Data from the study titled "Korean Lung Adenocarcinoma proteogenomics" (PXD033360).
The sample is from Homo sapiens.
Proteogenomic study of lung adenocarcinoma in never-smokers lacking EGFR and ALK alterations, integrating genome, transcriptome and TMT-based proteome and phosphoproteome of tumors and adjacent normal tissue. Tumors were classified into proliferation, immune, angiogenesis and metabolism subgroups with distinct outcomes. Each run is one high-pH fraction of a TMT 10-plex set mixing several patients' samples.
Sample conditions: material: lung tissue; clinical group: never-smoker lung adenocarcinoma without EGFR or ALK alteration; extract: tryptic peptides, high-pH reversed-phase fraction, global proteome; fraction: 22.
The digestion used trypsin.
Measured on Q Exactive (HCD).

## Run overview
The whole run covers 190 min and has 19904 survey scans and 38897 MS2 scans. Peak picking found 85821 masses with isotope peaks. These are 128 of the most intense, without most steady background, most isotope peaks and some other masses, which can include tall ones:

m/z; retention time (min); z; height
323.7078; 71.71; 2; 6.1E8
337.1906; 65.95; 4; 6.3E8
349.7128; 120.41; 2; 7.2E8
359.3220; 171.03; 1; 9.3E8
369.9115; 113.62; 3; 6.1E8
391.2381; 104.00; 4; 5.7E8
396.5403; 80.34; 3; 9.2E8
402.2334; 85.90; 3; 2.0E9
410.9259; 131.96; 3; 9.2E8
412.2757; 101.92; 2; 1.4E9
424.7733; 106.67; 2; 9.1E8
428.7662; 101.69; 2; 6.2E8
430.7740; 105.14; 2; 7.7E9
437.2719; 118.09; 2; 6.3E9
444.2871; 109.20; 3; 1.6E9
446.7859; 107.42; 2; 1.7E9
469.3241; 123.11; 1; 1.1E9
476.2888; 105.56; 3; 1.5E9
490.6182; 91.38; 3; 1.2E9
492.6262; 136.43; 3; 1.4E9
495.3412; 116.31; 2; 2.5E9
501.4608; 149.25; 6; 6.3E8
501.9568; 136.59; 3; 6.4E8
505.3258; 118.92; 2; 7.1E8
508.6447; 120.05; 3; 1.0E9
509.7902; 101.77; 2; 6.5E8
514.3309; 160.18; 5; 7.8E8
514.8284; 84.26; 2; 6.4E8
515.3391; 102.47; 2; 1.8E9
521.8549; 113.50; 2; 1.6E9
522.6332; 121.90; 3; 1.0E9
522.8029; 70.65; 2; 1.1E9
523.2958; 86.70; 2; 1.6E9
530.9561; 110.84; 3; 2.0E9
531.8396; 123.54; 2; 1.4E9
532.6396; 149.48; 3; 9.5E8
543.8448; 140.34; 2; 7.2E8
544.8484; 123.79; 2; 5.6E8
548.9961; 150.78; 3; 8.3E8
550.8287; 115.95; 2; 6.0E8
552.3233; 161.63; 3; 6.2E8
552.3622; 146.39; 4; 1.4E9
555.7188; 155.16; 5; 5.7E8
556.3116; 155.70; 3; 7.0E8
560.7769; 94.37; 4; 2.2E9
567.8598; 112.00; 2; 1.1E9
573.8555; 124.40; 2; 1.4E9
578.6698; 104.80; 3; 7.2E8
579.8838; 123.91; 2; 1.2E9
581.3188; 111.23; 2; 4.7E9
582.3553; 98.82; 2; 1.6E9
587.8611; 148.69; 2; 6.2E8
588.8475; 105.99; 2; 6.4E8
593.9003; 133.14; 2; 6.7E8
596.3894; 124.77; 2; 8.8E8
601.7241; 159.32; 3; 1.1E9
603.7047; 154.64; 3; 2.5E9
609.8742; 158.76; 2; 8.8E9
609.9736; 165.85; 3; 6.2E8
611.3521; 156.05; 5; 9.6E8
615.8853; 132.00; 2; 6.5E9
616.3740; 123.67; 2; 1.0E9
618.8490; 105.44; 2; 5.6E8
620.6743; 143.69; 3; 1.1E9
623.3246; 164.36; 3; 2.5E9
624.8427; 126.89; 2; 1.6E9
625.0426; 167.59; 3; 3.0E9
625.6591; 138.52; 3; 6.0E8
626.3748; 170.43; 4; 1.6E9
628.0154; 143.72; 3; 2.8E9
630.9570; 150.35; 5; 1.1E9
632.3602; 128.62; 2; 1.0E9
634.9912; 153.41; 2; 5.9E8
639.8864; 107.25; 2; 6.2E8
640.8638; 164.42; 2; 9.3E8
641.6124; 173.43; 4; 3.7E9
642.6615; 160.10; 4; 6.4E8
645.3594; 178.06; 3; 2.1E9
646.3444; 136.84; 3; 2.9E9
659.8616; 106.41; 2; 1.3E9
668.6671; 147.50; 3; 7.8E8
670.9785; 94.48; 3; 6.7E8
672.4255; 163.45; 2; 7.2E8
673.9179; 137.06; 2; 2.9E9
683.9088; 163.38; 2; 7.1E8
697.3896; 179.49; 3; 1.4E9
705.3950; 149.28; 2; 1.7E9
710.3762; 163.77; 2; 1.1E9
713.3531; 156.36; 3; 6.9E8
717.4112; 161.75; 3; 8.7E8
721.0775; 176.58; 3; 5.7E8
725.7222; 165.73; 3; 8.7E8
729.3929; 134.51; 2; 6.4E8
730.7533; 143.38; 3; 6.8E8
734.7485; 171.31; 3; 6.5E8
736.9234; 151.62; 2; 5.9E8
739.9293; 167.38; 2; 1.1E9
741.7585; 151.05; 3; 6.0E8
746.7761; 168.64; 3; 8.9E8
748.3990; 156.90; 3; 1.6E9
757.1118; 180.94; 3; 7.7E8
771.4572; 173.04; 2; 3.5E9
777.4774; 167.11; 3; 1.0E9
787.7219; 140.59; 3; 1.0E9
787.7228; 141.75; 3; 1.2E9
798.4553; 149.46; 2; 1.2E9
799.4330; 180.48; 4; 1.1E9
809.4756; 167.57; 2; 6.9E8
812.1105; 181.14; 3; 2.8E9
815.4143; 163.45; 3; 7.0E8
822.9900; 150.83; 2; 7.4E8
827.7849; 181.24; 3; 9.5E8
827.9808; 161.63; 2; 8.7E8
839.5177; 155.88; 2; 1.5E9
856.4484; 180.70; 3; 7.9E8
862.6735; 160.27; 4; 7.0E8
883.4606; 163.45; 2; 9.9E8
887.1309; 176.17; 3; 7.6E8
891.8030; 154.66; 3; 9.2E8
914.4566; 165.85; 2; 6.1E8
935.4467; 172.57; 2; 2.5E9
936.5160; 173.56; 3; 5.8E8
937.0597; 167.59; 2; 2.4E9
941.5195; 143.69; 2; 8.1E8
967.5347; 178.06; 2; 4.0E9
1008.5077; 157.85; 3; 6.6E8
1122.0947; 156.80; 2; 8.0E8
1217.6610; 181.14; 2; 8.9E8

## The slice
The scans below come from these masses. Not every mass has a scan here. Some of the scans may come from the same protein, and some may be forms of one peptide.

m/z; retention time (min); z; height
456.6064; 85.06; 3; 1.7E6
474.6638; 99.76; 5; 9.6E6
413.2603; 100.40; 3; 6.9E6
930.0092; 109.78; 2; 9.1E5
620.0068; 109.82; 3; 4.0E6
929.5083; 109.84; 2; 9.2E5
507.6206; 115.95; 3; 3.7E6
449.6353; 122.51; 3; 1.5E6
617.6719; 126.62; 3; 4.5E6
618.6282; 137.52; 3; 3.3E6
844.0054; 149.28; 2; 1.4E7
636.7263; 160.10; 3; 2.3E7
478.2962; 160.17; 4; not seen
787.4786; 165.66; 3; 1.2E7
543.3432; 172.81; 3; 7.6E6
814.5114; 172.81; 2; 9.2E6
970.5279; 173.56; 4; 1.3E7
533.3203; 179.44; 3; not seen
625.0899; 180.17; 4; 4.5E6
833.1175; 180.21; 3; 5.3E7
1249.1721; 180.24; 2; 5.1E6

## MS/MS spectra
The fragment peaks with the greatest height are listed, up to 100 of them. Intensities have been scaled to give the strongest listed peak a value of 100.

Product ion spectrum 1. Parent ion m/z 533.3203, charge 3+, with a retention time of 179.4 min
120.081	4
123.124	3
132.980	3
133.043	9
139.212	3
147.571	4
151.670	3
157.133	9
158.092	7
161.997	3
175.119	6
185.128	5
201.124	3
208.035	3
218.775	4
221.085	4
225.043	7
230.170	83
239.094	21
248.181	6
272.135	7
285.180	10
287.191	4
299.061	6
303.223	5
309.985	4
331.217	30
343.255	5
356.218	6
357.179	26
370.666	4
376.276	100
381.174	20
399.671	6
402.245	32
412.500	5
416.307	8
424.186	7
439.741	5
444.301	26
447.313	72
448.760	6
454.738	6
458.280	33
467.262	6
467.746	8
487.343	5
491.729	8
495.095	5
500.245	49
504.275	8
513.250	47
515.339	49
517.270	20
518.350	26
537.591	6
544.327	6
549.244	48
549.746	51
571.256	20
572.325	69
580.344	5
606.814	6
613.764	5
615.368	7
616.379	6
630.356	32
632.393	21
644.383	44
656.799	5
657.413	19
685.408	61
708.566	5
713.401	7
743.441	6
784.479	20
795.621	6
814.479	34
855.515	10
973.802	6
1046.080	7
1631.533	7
Rank 1: [TMT6plex]-LDNLVAILDINR (almost certain, 99%)
Source protein: Transketolase (TKT, P29401)
Interpreted peaks: [(175.119, "y1"), (402.245, "y3"), (517.270, "y4"), (630.356, "y5"), (743.441, "y6"), (814.479, "y7"), (343.255, "b1"), (458.280, "b2"), (572.325, "b3"), (685.408, "b4"), (784.479, "b5"), (855.515, "b6"), (158.092, "y1-NH3"), (272.135, "y2-NH3"), (500.245, "y4-NH3"), (448.760, "y8-NH3²⁺"), (544.327, "a3"), (657.413, "a4"), (230.170, "cleaved tag")]

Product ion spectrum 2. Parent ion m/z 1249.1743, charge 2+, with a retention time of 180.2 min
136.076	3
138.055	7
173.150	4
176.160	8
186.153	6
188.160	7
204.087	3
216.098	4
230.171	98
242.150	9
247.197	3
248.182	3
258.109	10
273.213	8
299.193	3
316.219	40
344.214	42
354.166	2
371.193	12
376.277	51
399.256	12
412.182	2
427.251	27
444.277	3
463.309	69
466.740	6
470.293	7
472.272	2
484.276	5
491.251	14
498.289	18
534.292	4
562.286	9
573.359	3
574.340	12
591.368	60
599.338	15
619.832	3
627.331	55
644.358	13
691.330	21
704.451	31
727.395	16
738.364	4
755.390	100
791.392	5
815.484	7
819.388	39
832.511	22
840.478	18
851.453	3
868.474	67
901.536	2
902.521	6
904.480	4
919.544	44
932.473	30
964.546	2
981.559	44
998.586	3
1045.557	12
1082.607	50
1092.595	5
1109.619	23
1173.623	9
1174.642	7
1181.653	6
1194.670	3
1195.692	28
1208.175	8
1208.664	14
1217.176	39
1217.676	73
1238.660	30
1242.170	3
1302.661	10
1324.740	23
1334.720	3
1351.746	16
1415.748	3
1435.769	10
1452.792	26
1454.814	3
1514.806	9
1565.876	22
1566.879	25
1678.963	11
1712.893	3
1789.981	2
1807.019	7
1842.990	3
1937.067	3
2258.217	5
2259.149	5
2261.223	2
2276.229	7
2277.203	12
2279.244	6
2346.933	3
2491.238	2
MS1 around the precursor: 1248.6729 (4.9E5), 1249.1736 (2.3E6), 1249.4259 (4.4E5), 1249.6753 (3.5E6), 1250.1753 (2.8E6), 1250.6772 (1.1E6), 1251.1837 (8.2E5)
Rank 1: [TMT6plex]-NM[Oxidation]AEQIIQEIYSQIQSK[TMT6plex] (almost certain, 99%)
Source protein: Transketolase (TKT, P29401)
Interpreted peaks: [(376.277, "y1"), (463.309, "y2"), (591.368, "y3"), (704.451, "y4"), (832.511, "y5"), (919.544, "y6"), (1082.607, "y7"), (1195.692, "y8"), (1324.740, "y9"), (1452.792, "y10"), (1565.876, "y11"), (1678.963, "y12"), (1807.019, "y13"), (344.214, "b1"), (491.251, "b2"), (562.286, "b3"), (691.330, "b4"), (819.388, "b5"), (932.473, "b6"), (1045.557, "b7"), (1173.623, "b8"), (1302.661, "b9"), (1415.748, "b10"), (573.359, "y3-H2O"), (574.340, "y3-NH3"), (815.484, "y5-NH3"), (901.536, "y6-H2O"), (902.521, "y6-NH3"), (1435.769, "y10-NH3"), (1789.981, "y13-NH3"), (427.251, "b2-CH4SO"), (498.289, "b3-CH4SO"), (627.331, "b4-CH4SO"), (755.390, "b5-CH4SO"), (868.474, "b6-CH4SO"), (981.559, "b7-CH4SO"), (1109.619, "b8-CH4SO"), (1238.660, "b9-CH4SO"), (1351.746, "b10-CH4SO"), (1514.806, "b11-CH4SO"), (1842.990, "b14-CH4SO"), (316.219, "a1"), (534.292, "a3"), (791.392, "a5"), (904.480, "a6"), (1217.176, "precursor-CH4SO²⁺"), (216.098, "internal SQ"), (242.150, "internal QI"), (258.109, "internal EQ"), (371.193, "internal EQI"), (484.276, "internal EQII"), (136.076, "Y immonium"), (230.171, "cleaved tag"), (1217.676, "precursor-CH4SO²⁺ 13C"), (1566.879, "y11 13C")]

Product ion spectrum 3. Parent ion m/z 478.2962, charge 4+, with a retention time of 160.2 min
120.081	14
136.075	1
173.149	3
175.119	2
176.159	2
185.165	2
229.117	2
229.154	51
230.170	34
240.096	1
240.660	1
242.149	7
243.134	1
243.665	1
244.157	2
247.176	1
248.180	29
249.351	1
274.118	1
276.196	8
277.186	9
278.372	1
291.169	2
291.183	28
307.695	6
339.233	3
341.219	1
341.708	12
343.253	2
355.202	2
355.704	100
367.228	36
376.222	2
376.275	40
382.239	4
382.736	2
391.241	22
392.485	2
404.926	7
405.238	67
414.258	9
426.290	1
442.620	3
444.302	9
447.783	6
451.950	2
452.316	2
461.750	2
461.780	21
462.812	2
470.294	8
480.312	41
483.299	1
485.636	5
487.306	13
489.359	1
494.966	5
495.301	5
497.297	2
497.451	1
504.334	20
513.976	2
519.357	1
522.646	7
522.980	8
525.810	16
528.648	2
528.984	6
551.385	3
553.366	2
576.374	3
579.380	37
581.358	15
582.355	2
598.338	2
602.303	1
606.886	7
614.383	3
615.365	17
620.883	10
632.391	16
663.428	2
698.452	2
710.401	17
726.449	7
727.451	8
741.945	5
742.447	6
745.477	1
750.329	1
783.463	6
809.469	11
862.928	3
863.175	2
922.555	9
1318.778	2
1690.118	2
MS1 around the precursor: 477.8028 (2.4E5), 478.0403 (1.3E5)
Rank 1: [TMT6plex]-LTHEVLQLIQQK[TMT6plex] picked at isotope +2 (highly likely, 90%)
Source protein: Hemicentin-1 (HMCN1, Q96RW7)
Interpreted peaks: [(376.275, "y1"), (504.334, "y2"), (632.391, "y3"), (745.477, "y4"), (783.463, "y11²⁺"), (522.646, "y11³⁺"), (343.253, "b1"), (444.302, "b2"), (581.358, "b3"), (291.183, "b3²⁺"), (710.401, "b4"), (355.704, "b4²⁺"), (809.469, "b5"), (405.238, "b5²⁺"), (922.555, "b6"), (461.780, "b6²⁺"), (525.810, "b7²⁺"), (582.355, "b8²⁺"), (487.306, "y2-NH3"), (244.157, "y2-NH3²⁺"), (614.383, "y3-H2O"), (615.365, "y3-NH3"), (426.290, "b2-H2O"), (553.366, "a3"), (229.117, "internal EV"), (242.149, "internal LQ"), (341.219, "internal VLQ"), (230.170, "cleaved tag"), (522.980, "y11³⁺ 13C")]

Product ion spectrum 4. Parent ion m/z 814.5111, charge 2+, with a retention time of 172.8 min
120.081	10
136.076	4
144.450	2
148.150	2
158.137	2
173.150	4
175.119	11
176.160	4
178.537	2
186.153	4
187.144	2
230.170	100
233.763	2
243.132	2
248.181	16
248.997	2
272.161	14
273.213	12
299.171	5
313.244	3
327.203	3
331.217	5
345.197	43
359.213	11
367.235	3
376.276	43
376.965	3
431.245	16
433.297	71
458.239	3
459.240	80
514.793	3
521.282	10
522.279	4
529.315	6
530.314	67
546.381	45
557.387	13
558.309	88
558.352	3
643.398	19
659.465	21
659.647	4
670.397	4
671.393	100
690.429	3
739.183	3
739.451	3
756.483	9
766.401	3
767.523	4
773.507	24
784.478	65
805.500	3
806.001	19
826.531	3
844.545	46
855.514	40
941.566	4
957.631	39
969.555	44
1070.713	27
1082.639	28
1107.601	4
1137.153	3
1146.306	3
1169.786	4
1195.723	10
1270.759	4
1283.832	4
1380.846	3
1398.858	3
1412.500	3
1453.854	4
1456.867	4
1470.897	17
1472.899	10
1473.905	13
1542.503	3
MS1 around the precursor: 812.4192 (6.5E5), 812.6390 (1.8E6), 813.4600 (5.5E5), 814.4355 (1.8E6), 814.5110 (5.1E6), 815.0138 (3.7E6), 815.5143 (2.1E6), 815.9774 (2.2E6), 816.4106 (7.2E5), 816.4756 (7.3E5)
Rank 1: [TMT6plex]-DNVLLANLLGK[TMT6plex] (almost certain, 99%)
Source protein: Hemicentin-1 (HMCN1, Q96RW7)
Interpreted peaks: [(376.276, "y1"), (433.297, "y2"), (546.381, "y3"), (659.465, "y4"), (773.507, "y5"), (844.545, "y6"), (957.631, "y7"), (1070.713, "y8"), (1169.786, "y9"), (1283.832, "y10"), (345.197, "b1"), (459.240, "b2"), (558.309, "b3"), (671.393, "b4"), (784.478, "b5"), (855.514, "b6"), (969.555, "b7"), (1082.639, "b8"), (1195.723, "b9"), (756.483, "y5-NH3"), (431.245, "a2"), (530.314, "a3"), (643.398, "a4"), (941.566, "a7"), (805.500, "precursor-H2O²⁺"), (806.001, "precursor-NH3²⁺"), (299.171, "internal LAN"), (327.203, "internal NVL"), (230.170, "cleaved tag")]

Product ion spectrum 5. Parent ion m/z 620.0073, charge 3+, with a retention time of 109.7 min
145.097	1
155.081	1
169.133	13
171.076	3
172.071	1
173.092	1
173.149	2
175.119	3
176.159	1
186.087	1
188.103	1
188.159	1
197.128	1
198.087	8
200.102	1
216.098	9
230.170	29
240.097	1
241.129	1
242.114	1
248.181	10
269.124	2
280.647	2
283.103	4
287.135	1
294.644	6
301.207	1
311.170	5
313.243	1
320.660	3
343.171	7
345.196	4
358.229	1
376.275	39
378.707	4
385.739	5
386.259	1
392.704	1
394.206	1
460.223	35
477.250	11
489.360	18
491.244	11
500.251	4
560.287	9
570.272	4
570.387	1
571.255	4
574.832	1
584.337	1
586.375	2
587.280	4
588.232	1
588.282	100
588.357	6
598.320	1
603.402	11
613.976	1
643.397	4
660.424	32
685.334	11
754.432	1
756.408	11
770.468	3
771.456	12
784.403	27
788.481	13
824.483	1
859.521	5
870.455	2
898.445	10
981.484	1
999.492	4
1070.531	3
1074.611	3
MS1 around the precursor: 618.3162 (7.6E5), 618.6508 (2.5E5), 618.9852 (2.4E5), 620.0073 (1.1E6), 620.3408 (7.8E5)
Rank 1: [TMT6plex]-DDQPVNTAQGNLK[TMT6plex] (almost certain, 99%)
Source protein: Hemicentin-1 (HMCN1, Q96RW7)
Interpreted peaks: [(376.275, "y1"), (489.360, "y2"), (603.402, "y3"), (660.424, "y4"), (788.481, "y5"), (859.521, "y6"), (1074.611, "y8"), (345.196, "b1"), (460.223, "b2"), (588.282, "b3"), (685.334, "b4"), (784.403, "b5"), (898.445, "b6"), (999.492, "b7"), (1070.531, "b8"), (586.375, "y3-NH3"), (643.397, "y4-NH3"), (771.456, "y5-NH3"), (570.272, "b3-H2O"), (571.255, "b3-NH3"), (981.484, "b7-H2O"), (560.287, "a3"), (756.408, "a5"), (870.455, "a6"), (145.097, "internal TA-CO"), (155.081, "internal TA-H2O"), (169.133, "internal PV-CO"), (172.071, "internal GN"), (173.092, "internal TA"), (186.087, "internal QG"), (188.103, "internal NT-CO"), (197.128, "internal PV"), (198.087, "internal NT-H2O"), (200.102, "internal AQ"), (216.098, "internal NT"), (269.124, "internal NTA-H2O"), (287.135, "internal NTA"), (311.170, "internal PVN"), (230.170, "cleaved tag")]

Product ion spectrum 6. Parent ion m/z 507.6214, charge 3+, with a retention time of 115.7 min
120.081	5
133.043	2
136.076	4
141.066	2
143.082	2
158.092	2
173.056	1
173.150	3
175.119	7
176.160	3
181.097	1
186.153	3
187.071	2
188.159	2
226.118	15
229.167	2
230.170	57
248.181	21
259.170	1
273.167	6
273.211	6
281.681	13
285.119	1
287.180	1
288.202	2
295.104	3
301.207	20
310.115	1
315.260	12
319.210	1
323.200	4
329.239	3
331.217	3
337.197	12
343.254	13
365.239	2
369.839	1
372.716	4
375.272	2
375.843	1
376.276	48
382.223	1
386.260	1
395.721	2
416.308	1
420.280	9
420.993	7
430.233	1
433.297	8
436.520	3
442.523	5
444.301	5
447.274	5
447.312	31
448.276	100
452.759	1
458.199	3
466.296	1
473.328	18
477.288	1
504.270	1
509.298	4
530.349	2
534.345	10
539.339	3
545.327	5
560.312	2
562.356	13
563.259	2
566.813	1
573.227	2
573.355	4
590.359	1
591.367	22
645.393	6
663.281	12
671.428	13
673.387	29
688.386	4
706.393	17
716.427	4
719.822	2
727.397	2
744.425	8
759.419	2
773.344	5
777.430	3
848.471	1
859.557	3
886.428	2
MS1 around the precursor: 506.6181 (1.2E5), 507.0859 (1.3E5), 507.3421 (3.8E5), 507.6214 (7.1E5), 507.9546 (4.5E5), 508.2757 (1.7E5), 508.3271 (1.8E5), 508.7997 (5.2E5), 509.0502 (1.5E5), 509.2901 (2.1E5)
Rank 1: no confident match

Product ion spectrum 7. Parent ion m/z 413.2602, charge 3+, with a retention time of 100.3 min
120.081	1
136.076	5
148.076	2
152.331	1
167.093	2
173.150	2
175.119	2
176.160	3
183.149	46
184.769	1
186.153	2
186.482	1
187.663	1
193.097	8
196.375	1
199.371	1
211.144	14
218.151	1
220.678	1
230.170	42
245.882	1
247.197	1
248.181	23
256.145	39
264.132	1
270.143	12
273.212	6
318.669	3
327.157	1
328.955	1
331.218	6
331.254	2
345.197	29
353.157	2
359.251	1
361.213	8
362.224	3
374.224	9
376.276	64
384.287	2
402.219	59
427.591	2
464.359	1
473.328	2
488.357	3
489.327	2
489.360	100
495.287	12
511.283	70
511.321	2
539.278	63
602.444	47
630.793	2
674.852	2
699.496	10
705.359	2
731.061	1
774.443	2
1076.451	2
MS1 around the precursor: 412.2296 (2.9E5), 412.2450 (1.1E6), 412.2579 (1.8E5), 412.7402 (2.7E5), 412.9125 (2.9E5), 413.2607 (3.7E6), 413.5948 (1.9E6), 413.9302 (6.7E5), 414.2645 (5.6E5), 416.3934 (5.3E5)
Rank 1: [TMT6plex]-DGHPLLK[TMT6plex] (about even, 50%); alternatively [TMT6plex]-DGHPLIK[TMT6plex] (about even, 50%)
Source protein: Hemicentin-1 (HMCN1, Q96RW7)
Interpreted peaks (top candidate): [(376.276, "y1"), (489.360, "y2"), (602.444, "y3"), (699.496, "y4"), (345.197, "b1"), (402.219, "b2"), (539.278, "b3"), (270.143, "b3²⁺"), (318.669, "b4²⁺"), (359.251, "y1-NH3"), (374.224, "a2"), (511.283, "a3"), (183.149, "internal PL-CO"), (211.144, "internal PL"), (230.170, "cleaved tag")]

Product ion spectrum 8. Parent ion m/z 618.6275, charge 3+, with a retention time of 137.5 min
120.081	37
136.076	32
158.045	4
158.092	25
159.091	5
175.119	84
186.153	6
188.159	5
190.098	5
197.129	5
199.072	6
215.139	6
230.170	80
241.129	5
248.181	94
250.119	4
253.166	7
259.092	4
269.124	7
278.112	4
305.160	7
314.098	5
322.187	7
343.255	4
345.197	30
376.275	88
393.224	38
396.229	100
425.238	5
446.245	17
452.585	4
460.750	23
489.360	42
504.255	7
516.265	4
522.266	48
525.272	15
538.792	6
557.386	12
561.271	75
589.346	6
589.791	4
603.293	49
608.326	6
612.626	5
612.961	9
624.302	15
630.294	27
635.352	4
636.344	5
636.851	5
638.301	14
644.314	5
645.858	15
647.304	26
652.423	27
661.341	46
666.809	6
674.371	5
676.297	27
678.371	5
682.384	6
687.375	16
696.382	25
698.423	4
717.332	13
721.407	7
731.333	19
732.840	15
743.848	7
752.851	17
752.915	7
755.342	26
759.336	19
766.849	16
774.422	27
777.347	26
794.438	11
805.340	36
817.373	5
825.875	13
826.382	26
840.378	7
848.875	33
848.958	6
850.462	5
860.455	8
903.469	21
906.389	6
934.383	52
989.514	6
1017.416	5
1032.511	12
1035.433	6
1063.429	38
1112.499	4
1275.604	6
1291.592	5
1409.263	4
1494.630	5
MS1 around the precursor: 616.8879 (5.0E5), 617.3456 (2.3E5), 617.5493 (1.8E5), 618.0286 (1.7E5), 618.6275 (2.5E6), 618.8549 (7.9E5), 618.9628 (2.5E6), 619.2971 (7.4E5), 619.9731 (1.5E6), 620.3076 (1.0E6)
Rank 1: [TMT6plex]-DTDS[Formyl]EEEIREAFR (highly likely, 90%)
Source protein: Calmodulin-1 (CALM1, P0DP23)
Interpreted peaks: [(175.119, "y1"), (322.187, "y2"), (393.224, "y3"), (522.266, "y4"), (678.371, "y5"), (396.229, "y6²⁺"), (460.750, "y7²⁺"), (525.272, "y8²⁺"), (589.791, "y9²⁺"), (647.304, "y10²⁺"), (755.342, "y12²⁺"), (345.197, "b1"), (446.245, "b2"), (561.271, "b3"), (676.297, "b4"), (805.340, "b5"), (934.383, "b6"), (1063.429, "b7"), (666.809, "b9²⁺"), (731.333, "b10²⁺"), (766.849, "b11²⁺"), (840.378, "b12²⁺"), (158.092, "y1-NH3"), (305.160, "y2-NH3"), (504.255, "y4-H2O"), (661.341, "y5-NH3"), (774.422, "y6-NH3"), (903.469, "y7-NH3"), (1032.511, "y8-NH3"), (516.265, "y8-H2O²⁺"), (1275.604, "y10-H2O"), (638.301, "y10-H2O²⁺"), (777.347, "a5"), (906.389, "a6"), (1035.433, "a7"), (612.626, "precursor-H2O³⁺"), (259.092, "internal EE"), (120.081, "F immonium"), (230.170, "cleaved tag"), (612.961, "precursor-H2O³⁺ 13C")]

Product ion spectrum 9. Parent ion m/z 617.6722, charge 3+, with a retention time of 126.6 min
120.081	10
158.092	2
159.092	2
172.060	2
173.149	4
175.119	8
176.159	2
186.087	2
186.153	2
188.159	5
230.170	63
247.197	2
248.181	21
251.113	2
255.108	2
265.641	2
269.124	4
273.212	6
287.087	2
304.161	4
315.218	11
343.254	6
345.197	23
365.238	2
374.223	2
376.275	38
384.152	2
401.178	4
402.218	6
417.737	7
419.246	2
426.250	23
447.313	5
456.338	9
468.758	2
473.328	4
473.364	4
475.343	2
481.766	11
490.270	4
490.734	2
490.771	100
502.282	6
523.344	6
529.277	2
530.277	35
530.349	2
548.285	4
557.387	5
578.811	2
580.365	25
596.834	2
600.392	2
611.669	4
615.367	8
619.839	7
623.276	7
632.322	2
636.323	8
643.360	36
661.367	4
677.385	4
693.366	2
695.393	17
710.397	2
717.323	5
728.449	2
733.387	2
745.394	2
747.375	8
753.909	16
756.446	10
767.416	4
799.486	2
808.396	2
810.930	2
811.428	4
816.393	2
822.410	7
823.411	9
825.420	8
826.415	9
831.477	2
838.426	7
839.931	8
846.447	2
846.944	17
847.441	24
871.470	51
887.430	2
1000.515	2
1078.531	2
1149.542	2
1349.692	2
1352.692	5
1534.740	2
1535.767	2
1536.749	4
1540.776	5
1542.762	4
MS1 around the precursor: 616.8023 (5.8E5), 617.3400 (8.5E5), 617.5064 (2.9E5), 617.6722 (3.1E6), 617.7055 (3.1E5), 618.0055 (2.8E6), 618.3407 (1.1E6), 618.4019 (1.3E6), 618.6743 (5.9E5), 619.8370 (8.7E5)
Rank 1: [TMT6plex]-DGQLIDERDGFK[TMT6plex] (almost certain, 99%)
Source protein: Hemicentin-1 (HMCN1, Q96RW7)
Interpreted peaks: [(376.275, "y1"), (523.344, "y2"), (580.365, "y3"), (695.393, "y4"), (426.250, "y5²⁺"), (490.771, "y6²⁺"), (548.285, "y7²⁺"), (661.367, "y9²⁺"), (753.909, "y11²⁺"), (345.197, "b1"), (402.218, "b2"), (530.277, "b3"), (643.360, "b4"), (756.446, "b5"), (871.470, "b6"), (1000.515, "b7"), (578.811, "b8²⁺"), (636.323, "b9²⁺"), (677.385, "y4-H2O"), (417.737, "y5-NH3²⁺"), (481.766, "y6-H2O²⁺"), (1078.531, "y7-NH3"), (745.394, "y11-NH3²⁺"), (374.223, "a2"), (502.282, "a3"), (615.367, "a4"), (728.449, "a5"), (611.669, "precursor-H2O³⁺"), (158.092, "internal GQ-CO"), (186.087, "internal GQ"), (401.178, "internal DER"), (120.081, "F immonium"), (230.170, "cleaved tag")]

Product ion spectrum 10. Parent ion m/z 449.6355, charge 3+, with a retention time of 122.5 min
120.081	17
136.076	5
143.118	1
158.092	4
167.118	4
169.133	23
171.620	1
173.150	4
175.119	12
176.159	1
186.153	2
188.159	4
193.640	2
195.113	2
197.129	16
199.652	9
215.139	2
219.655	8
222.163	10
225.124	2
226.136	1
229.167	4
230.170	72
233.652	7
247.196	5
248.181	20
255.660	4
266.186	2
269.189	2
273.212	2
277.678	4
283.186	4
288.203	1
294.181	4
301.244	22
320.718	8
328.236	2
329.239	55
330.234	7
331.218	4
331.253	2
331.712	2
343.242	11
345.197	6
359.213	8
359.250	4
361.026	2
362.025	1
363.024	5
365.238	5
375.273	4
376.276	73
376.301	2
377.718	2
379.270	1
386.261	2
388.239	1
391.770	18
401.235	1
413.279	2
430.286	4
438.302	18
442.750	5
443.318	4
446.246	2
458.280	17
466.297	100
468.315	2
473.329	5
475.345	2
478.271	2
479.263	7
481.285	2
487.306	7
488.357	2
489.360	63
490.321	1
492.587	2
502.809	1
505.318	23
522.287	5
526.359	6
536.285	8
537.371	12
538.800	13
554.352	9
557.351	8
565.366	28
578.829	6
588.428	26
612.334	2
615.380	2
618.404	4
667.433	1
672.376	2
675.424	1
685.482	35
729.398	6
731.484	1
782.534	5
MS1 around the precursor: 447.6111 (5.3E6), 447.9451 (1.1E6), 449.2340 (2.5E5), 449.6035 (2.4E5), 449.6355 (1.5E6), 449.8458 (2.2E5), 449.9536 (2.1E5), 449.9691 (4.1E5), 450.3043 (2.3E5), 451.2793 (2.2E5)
Rank 1: [TMT6plex]-VHVPPVIK[TMT6plex] (almost certain, 99%)
Source protein: Hemicentin-1 (HMCN1, Q96RW7)
Interpreted peaks: [(376.276, "y1"), (489.360, "y2"), (588.428, "y3"), (685.482, "y4"), (343.242, "y4²⁺"), (782.534, "y5"), (391.770, "y5²⁺"), (329.239, "b1"), (466.297, "b2"), (233.652, "b2²⁺"), (565.366, "b3"), (283.186, "b3²⁺"), (331.712, "b4²⁺"), (359.250, "y1-NH3"), (301.244, "a1"), (438.302, "a2"), (537.371, "a3"), (167.118, "internal PP-CO"), (169.133, "internal VP-CO"), (195.113, "internal PP"), (197.129, "internal VP"), (294.181, "internal VPP"), (230.170, "cleaved tag")]

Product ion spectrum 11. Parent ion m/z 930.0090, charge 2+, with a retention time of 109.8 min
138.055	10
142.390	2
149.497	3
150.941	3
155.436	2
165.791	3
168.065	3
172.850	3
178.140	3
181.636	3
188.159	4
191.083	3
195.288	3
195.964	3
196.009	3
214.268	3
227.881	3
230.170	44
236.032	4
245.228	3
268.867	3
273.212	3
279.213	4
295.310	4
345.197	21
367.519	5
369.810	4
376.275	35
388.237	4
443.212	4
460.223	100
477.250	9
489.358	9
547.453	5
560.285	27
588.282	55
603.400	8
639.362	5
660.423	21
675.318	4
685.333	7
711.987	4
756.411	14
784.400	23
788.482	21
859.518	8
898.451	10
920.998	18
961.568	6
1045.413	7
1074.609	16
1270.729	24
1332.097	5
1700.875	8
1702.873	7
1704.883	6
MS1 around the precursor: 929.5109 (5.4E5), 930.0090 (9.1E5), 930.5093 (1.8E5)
Rank 1: [TMT6plex]-DDQPVNTAQGNLK[TMT6plex] picked at isotope +1 (almost certain, 99%)
Source protein: Hemicentin-1 (HMCN1, Q96RW7)
Interpreted peaks: [(376.275, "y1"), (489.358, "y2"), (603.400, "y3"), (660.423, "y4"), (788.482, "y5"), (859.518, "y6"), (1074.609, "y8"), (1270.729, "y10"), (345.197, "b1"), (460.223, "b2"), (588.282, "b3"), (685.333, "b4"), (784.400, "b5"), (898.451, "b6"), (560.285, "a3"), (756.411, "a5"), (920.998, "precursor-NH3²⁺"), (230.170, "cleaved tag")]

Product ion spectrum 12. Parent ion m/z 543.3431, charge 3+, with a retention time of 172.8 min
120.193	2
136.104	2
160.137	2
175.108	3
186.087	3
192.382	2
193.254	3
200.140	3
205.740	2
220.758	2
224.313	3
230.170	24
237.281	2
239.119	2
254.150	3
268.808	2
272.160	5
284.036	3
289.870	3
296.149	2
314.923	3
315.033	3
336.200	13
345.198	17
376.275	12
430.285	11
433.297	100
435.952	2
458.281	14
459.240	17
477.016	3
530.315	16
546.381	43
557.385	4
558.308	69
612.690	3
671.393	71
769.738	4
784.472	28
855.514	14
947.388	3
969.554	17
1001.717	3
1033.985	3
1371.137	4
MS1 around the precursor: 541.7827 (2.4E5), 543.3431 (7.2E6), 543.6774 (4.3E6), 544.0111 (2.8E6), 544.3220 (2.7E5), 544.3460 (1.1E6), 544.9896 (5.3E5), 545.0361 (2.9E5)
The same neutral mass as scan 4, at another charge and at about the same time. The peaks in common include scan 4's b3, b4, b5, b6, b7, y1, y2 and y3.
Rank 1: [TMT6plex]-DNVLLANLLGK[TMT6plex] (almost certain, 99%)
Source protein: Hemicentin-1 (HMCN1, Q96RW7)
Interpreted peaks: [(376.275, "y1"), (433.297, "y2"), (546.381, "y3"), (345.198, "b1"), (459.240, "b2"), (558.308, "b3"), (671.393, "b4"), (784.472, "b5"), (855.514, "b6"), (969.554, "b7"), (530.315, "a3"), (186.087, "internal AN"), (230.170, "cleaved tag")]

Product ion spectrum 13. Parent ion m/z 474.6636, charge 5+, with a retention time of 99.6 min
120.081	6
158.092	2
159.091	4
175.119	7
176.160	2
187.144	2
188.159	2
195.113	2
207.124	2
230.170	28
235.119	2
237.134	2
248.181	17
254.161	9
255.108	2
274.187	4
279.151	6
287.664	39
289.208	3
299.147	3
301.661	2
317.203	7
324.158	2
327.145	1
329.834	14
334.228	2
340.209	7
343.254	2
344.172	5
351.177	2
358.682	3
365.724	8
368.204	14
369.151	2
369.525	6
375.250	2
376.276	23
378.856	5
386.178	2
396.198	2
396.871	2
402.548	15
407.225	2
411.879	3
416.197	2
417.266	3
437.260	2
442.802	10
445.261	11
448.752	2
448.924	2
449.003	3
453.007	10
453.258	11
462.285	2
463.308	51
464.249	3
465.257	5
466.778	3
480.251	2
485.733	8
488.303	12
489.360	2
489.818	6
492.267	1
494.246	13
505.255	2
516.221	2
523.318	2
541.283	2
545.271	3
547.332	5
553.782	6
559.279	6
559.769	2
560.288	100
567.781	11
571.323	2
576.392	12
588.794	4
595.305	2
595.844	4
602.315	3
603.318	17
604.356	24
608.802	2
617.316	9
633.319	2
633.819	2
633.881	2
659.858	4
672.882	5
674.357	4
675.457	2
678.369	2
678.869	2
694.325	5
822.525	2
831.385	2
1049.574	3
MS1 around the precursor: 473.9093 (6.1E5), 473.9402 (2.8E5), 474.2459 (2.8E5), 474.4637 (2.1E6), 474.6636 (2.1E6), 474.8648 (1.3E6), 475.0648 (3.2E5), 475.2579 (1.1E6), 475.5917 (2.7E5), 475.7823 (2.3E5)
Rank 1: [TMT6plex]-SQDPRNPHNDRFVLSK[TMT6plex] picked at isotope +1 (almost certain, 99%)
Source protein: Transketolase (TKT, P29401)
Interpreted peaks: [(376.276, "y1"), (463.308, "y2"), (576.392, "y3"), (675.457, "y4"), (822.525, "y5"), (489.818, "y6²⁺"), (547.332, "y7²⁺"), (604.356, "y8²⁺"), (672.882, "y9²⁺"), (448.924, "y9³⁺"), (571.323, "y12³⁺"), (317.203, "b1"), (445.261, "b2"), (560.288, "b3"), (407.225, "b5²⁺"), (464.249, "b6²⁺"), (595.844, "y8-NH3²⁺"), (289.208, "a1"), (417.266, "a2"), (368.204, "internal PRN"), (386.178, "internal NDR"), (465.257, "internal PRNP"), (602.315, "internal PRNPH"), (120.081, "F immonium"), (230.170, "cleaved tag"), (603.318, "internal PRNPH 13C")]

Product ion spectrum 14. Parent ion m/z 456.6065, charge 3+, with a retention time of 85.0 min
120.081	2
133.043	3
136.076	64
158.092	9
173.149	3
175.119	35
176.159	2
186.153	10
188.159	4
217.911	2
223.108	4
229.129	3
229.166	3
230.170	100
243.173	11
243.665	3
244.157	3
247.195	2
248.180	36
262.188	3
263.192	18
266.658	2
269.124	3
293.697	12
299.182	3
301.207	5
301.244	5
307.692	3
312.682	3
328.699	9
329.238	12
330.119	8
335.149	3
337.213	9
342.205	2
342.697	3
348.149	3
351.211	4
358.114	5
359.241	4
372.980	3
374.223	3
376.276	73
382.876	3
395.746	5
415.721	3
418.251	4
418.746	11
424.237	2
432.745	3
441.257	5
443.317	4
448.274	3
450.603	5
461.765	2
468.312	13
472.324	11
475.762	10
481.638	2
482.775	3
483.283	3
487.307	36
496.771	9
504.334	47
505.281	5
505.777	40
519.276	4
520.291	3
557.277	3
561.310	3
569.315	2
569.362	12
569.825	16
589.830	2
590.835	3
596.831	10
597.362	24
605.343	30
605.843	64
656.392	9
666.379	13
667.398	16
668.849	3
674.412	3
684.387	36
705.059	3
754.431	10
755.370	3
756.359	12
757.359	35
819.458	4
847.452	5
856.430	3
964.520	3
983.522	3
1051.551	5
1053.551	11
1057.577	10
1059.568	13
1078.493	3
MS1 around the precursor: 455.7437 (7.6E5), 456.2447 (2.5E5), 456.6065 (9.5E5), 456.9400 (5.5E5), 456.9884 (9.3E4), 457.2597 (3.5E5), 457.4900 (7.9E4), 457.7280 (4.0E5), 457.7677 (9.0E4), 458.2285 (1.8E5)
Rank 1: [TMT6plex]-VRESYQK[TMT6plex] (almost certain, 98%)
Source protein: NAD(P) transhydrogenase, mitochondrial (NNT, Q13423)
Interpreted peaks: [(376.276, "y1"), (504.334, "y2"), (667.398, "y3"), (754.431, "y4"), (520.291, "y6²⁺"), (329.238, "b1"), (243.173, "b2²⁺"), (307.692, "b3²⁺"), (351.211, "b4²⁺"), (432.745, "b5²⁺"), (496.771, "b6²⁺"), (487.307, "y2-NH3"), (244.157, "y2-NH3²⁺"), (468.312, "b2-NH3"), (299.182, "b3-NH3²⁺"), (684.387, "b4-NH3"), (342.205, "b4-H2O²⁺"), (342.697, "b4-NH3²⁺"), (847.452, "b5-NH3"), (301.244, "a1"), (450.603, "precursor-H2O³⁺"), (136.076, "Y immonium"), (230.170, "cleaved tag")]

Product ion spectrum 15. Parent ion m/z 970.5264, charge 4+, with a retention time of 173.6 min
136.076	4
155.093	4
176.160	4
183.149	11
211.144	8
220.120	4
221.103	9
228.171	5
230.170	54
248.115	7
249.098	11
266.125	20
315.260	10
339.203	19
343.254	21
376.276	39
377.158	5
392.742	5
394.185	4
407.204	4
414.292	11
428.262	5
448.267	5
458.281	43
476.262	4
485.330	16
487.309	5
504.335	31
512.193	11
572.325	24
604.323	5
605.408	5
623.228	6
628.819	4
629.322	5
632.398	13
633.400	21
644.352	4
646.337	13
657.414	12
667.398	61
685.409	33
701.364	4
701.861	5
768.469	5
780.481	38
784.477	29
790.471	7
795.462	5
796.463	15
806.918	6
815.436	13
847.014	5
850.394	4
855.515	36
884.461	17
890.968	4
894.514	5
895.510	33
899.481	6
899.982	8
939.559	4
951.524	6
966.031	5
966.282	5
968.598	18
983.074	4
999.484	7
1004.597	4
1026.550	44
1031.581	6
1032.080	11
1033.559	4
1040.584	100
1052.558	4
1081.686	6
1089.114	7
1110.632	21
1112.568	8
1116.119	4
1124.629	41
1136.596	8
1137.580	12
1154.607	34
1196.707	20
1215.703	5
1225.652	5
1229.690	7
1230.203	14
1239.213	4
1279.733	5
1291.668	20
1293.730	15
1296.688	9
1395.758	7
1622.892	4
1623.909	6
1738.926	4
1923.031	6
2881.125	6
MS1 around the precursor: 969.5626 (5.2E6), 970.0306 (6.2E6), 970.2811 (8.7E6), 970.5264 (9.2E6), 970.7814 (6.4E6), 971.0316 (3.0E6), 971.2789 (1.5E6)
Rank 1: [TMT6plex]-LDNLVAILDINRLGQSDPAPLQHQMDIYQK[TMT6plex] picked at isotope +2 (highly likely, 90%)
Source protein: Transketolase (TKT, P29401)
Interpreted peaks: [(376.276, "y1"), (504.335, "y2"), (667.398, "y3"), (780.481, "y4"), (895.510, "y5"), (1026.550, "y6"), (1154.607, "y7"), (1291.668, "y8"), (646.337, "y8²⁺"), (815.436, "y11²⁺"), (899.481, "y13²⁺"), (343.254, "b1"), (458.281, "b2"), (572.325, "b3"), (685.409, "b4"), (784.477, "b5"), (855.515, "b6"), (968.598, "b7"), (1081.686, "b8"), (1196.707, "b9"), (790.471, "b12²⁺"), (847.014, "b13²⁺"), (939.559, "b15²⁺"), (983.074, "b16²⁺"), (1040.584, "b17²⁺"), (1089.114, "b18²⁺"), (1124.629, "b19²⁺"), (1229.690, "b21²⁺"), (1293.730, "b22²⁺"), (487.309, "y2-NH3"), (1136.596, "y7-H2O"), (1137.580, "y7-NH3"), (701.364, "y9-H2O²⁺"), (806.918, "y11-NH3²⁺"), (890.968, "y13-NH3²⁺"), (1031.581, "b17-H2O²⁺"), (1032.080, "b17-NH3²⁺"), (1116.119, "b19-NH3²⁺"), (315.260, "a1"), (657.414, "a4"), (183.149, "internal PL-CO"), (211.144, "internal PL"), (266.125, "internal QH"), (339.203, "internal PLQ"), (394.185, "internal QHQ"), (476.262, "internal PLQH"), (512.193, "internal HQMD"), (604.323, "internal PLQHQ"), (644.352, "internal PAPLQH"), (136.076, "Y immonium"), (230.170, "cleaved tag"), (701.861, "y9-H2O²⁺ 13C"), (899.982, "y13²⁺ 13C")]

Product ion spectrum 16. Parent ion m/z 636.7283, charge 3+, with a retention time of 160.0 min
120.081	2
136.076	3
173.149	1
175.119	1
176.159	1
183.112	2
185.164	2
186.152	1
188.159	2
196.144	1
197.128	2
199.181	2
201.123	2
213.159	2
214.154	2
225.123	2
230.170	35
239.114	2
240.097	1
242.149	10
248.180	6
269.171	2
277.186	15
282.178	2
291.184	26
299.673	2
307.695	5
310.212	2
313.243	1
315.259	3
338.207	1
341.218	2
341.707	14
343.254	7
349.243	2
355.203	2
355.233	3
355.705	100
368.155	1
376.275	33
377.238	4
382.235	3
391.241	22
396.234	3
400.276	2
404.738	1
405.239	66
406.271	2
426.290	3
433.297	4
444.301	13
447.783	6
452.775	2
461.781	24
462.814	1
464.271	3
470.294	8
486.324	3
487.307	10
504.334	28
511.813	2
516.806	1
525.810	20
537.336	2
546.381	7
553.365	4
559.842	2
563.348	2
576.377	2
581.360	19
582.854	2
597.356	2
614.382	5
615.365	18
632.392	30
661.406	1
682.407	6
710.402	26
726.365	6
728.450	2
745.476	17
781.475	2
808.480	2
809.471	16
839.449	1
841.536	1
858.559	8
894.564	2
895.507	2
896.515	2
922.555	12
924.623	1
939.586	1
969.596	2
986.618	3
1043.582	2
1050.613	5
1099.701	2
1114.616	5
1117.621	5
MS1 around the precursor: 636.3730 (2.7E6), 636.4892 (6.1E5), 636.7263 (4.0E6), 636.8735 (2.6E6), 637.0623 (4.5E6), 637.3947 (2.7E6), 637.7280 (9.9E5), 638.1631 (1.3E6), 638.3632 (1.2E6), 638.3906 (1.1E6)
Rank 1: [TMT6plex]-LTHEVLQLIQQK[TMT6plex] (almost certain, 99%)
Source protein: Hemicentin-1 (HMCN1, Q96RW7)
Interpreted peaks: [(376.275, "y1"), (504.334, "y2"), (632.392, "y3"), (745.476, "y4"), (858.559, "y5"), (986.618, "y6"), (1099.701, "y7"), (343.254, "b1"), (444.301, "b2"), (581.360, "b3"), (291.184, "b3²⁺"), (710.402, "b4"), (355.705, "b4²⁺"), (809.471, "b5"), (405.239, "b5²⁺"), (922.555, "b6"), (461.781, "b6²⁺"), (1050.613, "b7"), (525.810, "b7²⁺"), (486.324, "y2-H2O"), (487.307, "y2-NH3"), (614.382, "y3-H2O"), (615.365, "y3-NH3"), (728.450, "y4-NH3"), (841.536, "y5-NH3"), (969.596, "y6-NH3"), (426.290, "b2-H2O"), (563.348, "b3-H2O"), (282.178, "b3-H2O²⁺"), (396.234, "b5-H2O²⁺"), (452.775, "b6-H2O²⁺"), (516.806, "b7-H2O²⁺"), (315.259, "a1"), (553.365, "a3"), (682.407, "a4"), (781.475, "a5"), (894.564, "a6"), (185.164, "internal VL-CO"), (213.159, "internal VL"), (214.154, "internal LQ-CO"), (239.114, "internal TH"), (242.149, "internal LQ"), (341.218, "internal VLQ"), (355.233, "internal LQL"), (368.155, "internal THE"), (230.170, "cleaved tag")]

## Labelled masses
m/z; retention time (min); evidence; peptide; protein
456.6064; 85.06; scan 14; [TMT6plex]-VRESYQK[TMT6plex]; NNT
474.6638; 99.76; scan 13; [TMT6plex]-SQDPRNPHNDRFVLSK[TMT6plex] picked at isotope +1; TKT
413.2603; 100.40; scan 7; [TMT6plex]-DGHPLLK[TMT6plex] (I or L uncertain); HMCN1
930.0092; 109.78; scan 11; [TMT6plex]-DDQPVNTAQGNLK[TMT6plex] picked at isotope +1; HMCN1
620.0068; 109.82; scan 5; [TMT6plex]-DDQPVNTAQGNLK[TMT6plex]; HMCN1
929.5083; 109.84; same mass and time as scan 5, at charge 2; [TMT6plex]-DDQPVNTAQGNLK[TMT6plex]; HMCN1
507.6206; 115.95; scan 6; not assigned; -
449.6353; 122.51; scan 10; [TMT6plex]-VHVPPVIK[TMT6plex]; HMCN1
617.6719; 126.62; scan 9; [TMT6plex]-DGQLIDERDGFK[TMT6plex]; HMCN1
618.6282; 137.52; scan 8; [TMT6plex]-DTDS[Formyl]EEEIREAFR; CALM1
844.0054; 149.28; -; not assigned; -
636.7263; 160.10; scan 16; [TMT6plex]-LTHEVLQLIQQK[TMT6plex]; HMCN1
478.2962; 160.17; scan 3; [TMT6plex]-LTHEVLQLIQQK[TMT6plex] picked at isotope +2; HMCN1
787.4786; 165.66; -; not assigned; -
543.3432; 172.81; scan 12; [TMT6plex]-DNVLLANLLGK[TMT6plex]; HMCN1
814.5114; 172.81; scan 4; [TMT6plex]-DNVLLANLLGK[TMT6plex]; HMCN1
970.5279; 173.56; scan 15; [TMT6plex]-LDNLVAILDINRLGQSDPAPLQHQMDIYQK[TMT6plex] picked at isotope +2; TKT
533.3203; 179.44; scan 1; [TMT6plex]-LDNLVAILDINR; TKT
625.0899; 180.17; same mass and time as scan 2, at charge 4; [TMT6plex]-NM[Oxidation]AEQIIQEIYSQIQSK[TMT6plex]; TKT
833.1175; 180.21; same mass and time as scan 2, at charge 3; [TMT6plex]-NM[Oxidation]AEQIIQEIYSQIQSK[TMT6plex]; TKT
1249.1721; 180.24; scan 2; [TMT6plex]-NM[Oxidation]AEQIIQEIYSQIQSK[TMT6plex]; TKT

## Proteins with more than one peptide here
- Scans 1, 2, 13 and 15: 4 peptides of Transketolase (TKT, P29401). These scans cover residues 60-75, 175-204 and 265-281 of its 623 residues.
- Scans 3, 4, 5, 7, 9, 10, 11, 12 and 16: 6 peptides of Hemicentin-1 (HMCN1, Q96RW7). These scans cover residues 152-163, 1355-1362, 1771-1782, 1863-1875, 2140-2146 and 4205-4215 of its 5635 residues.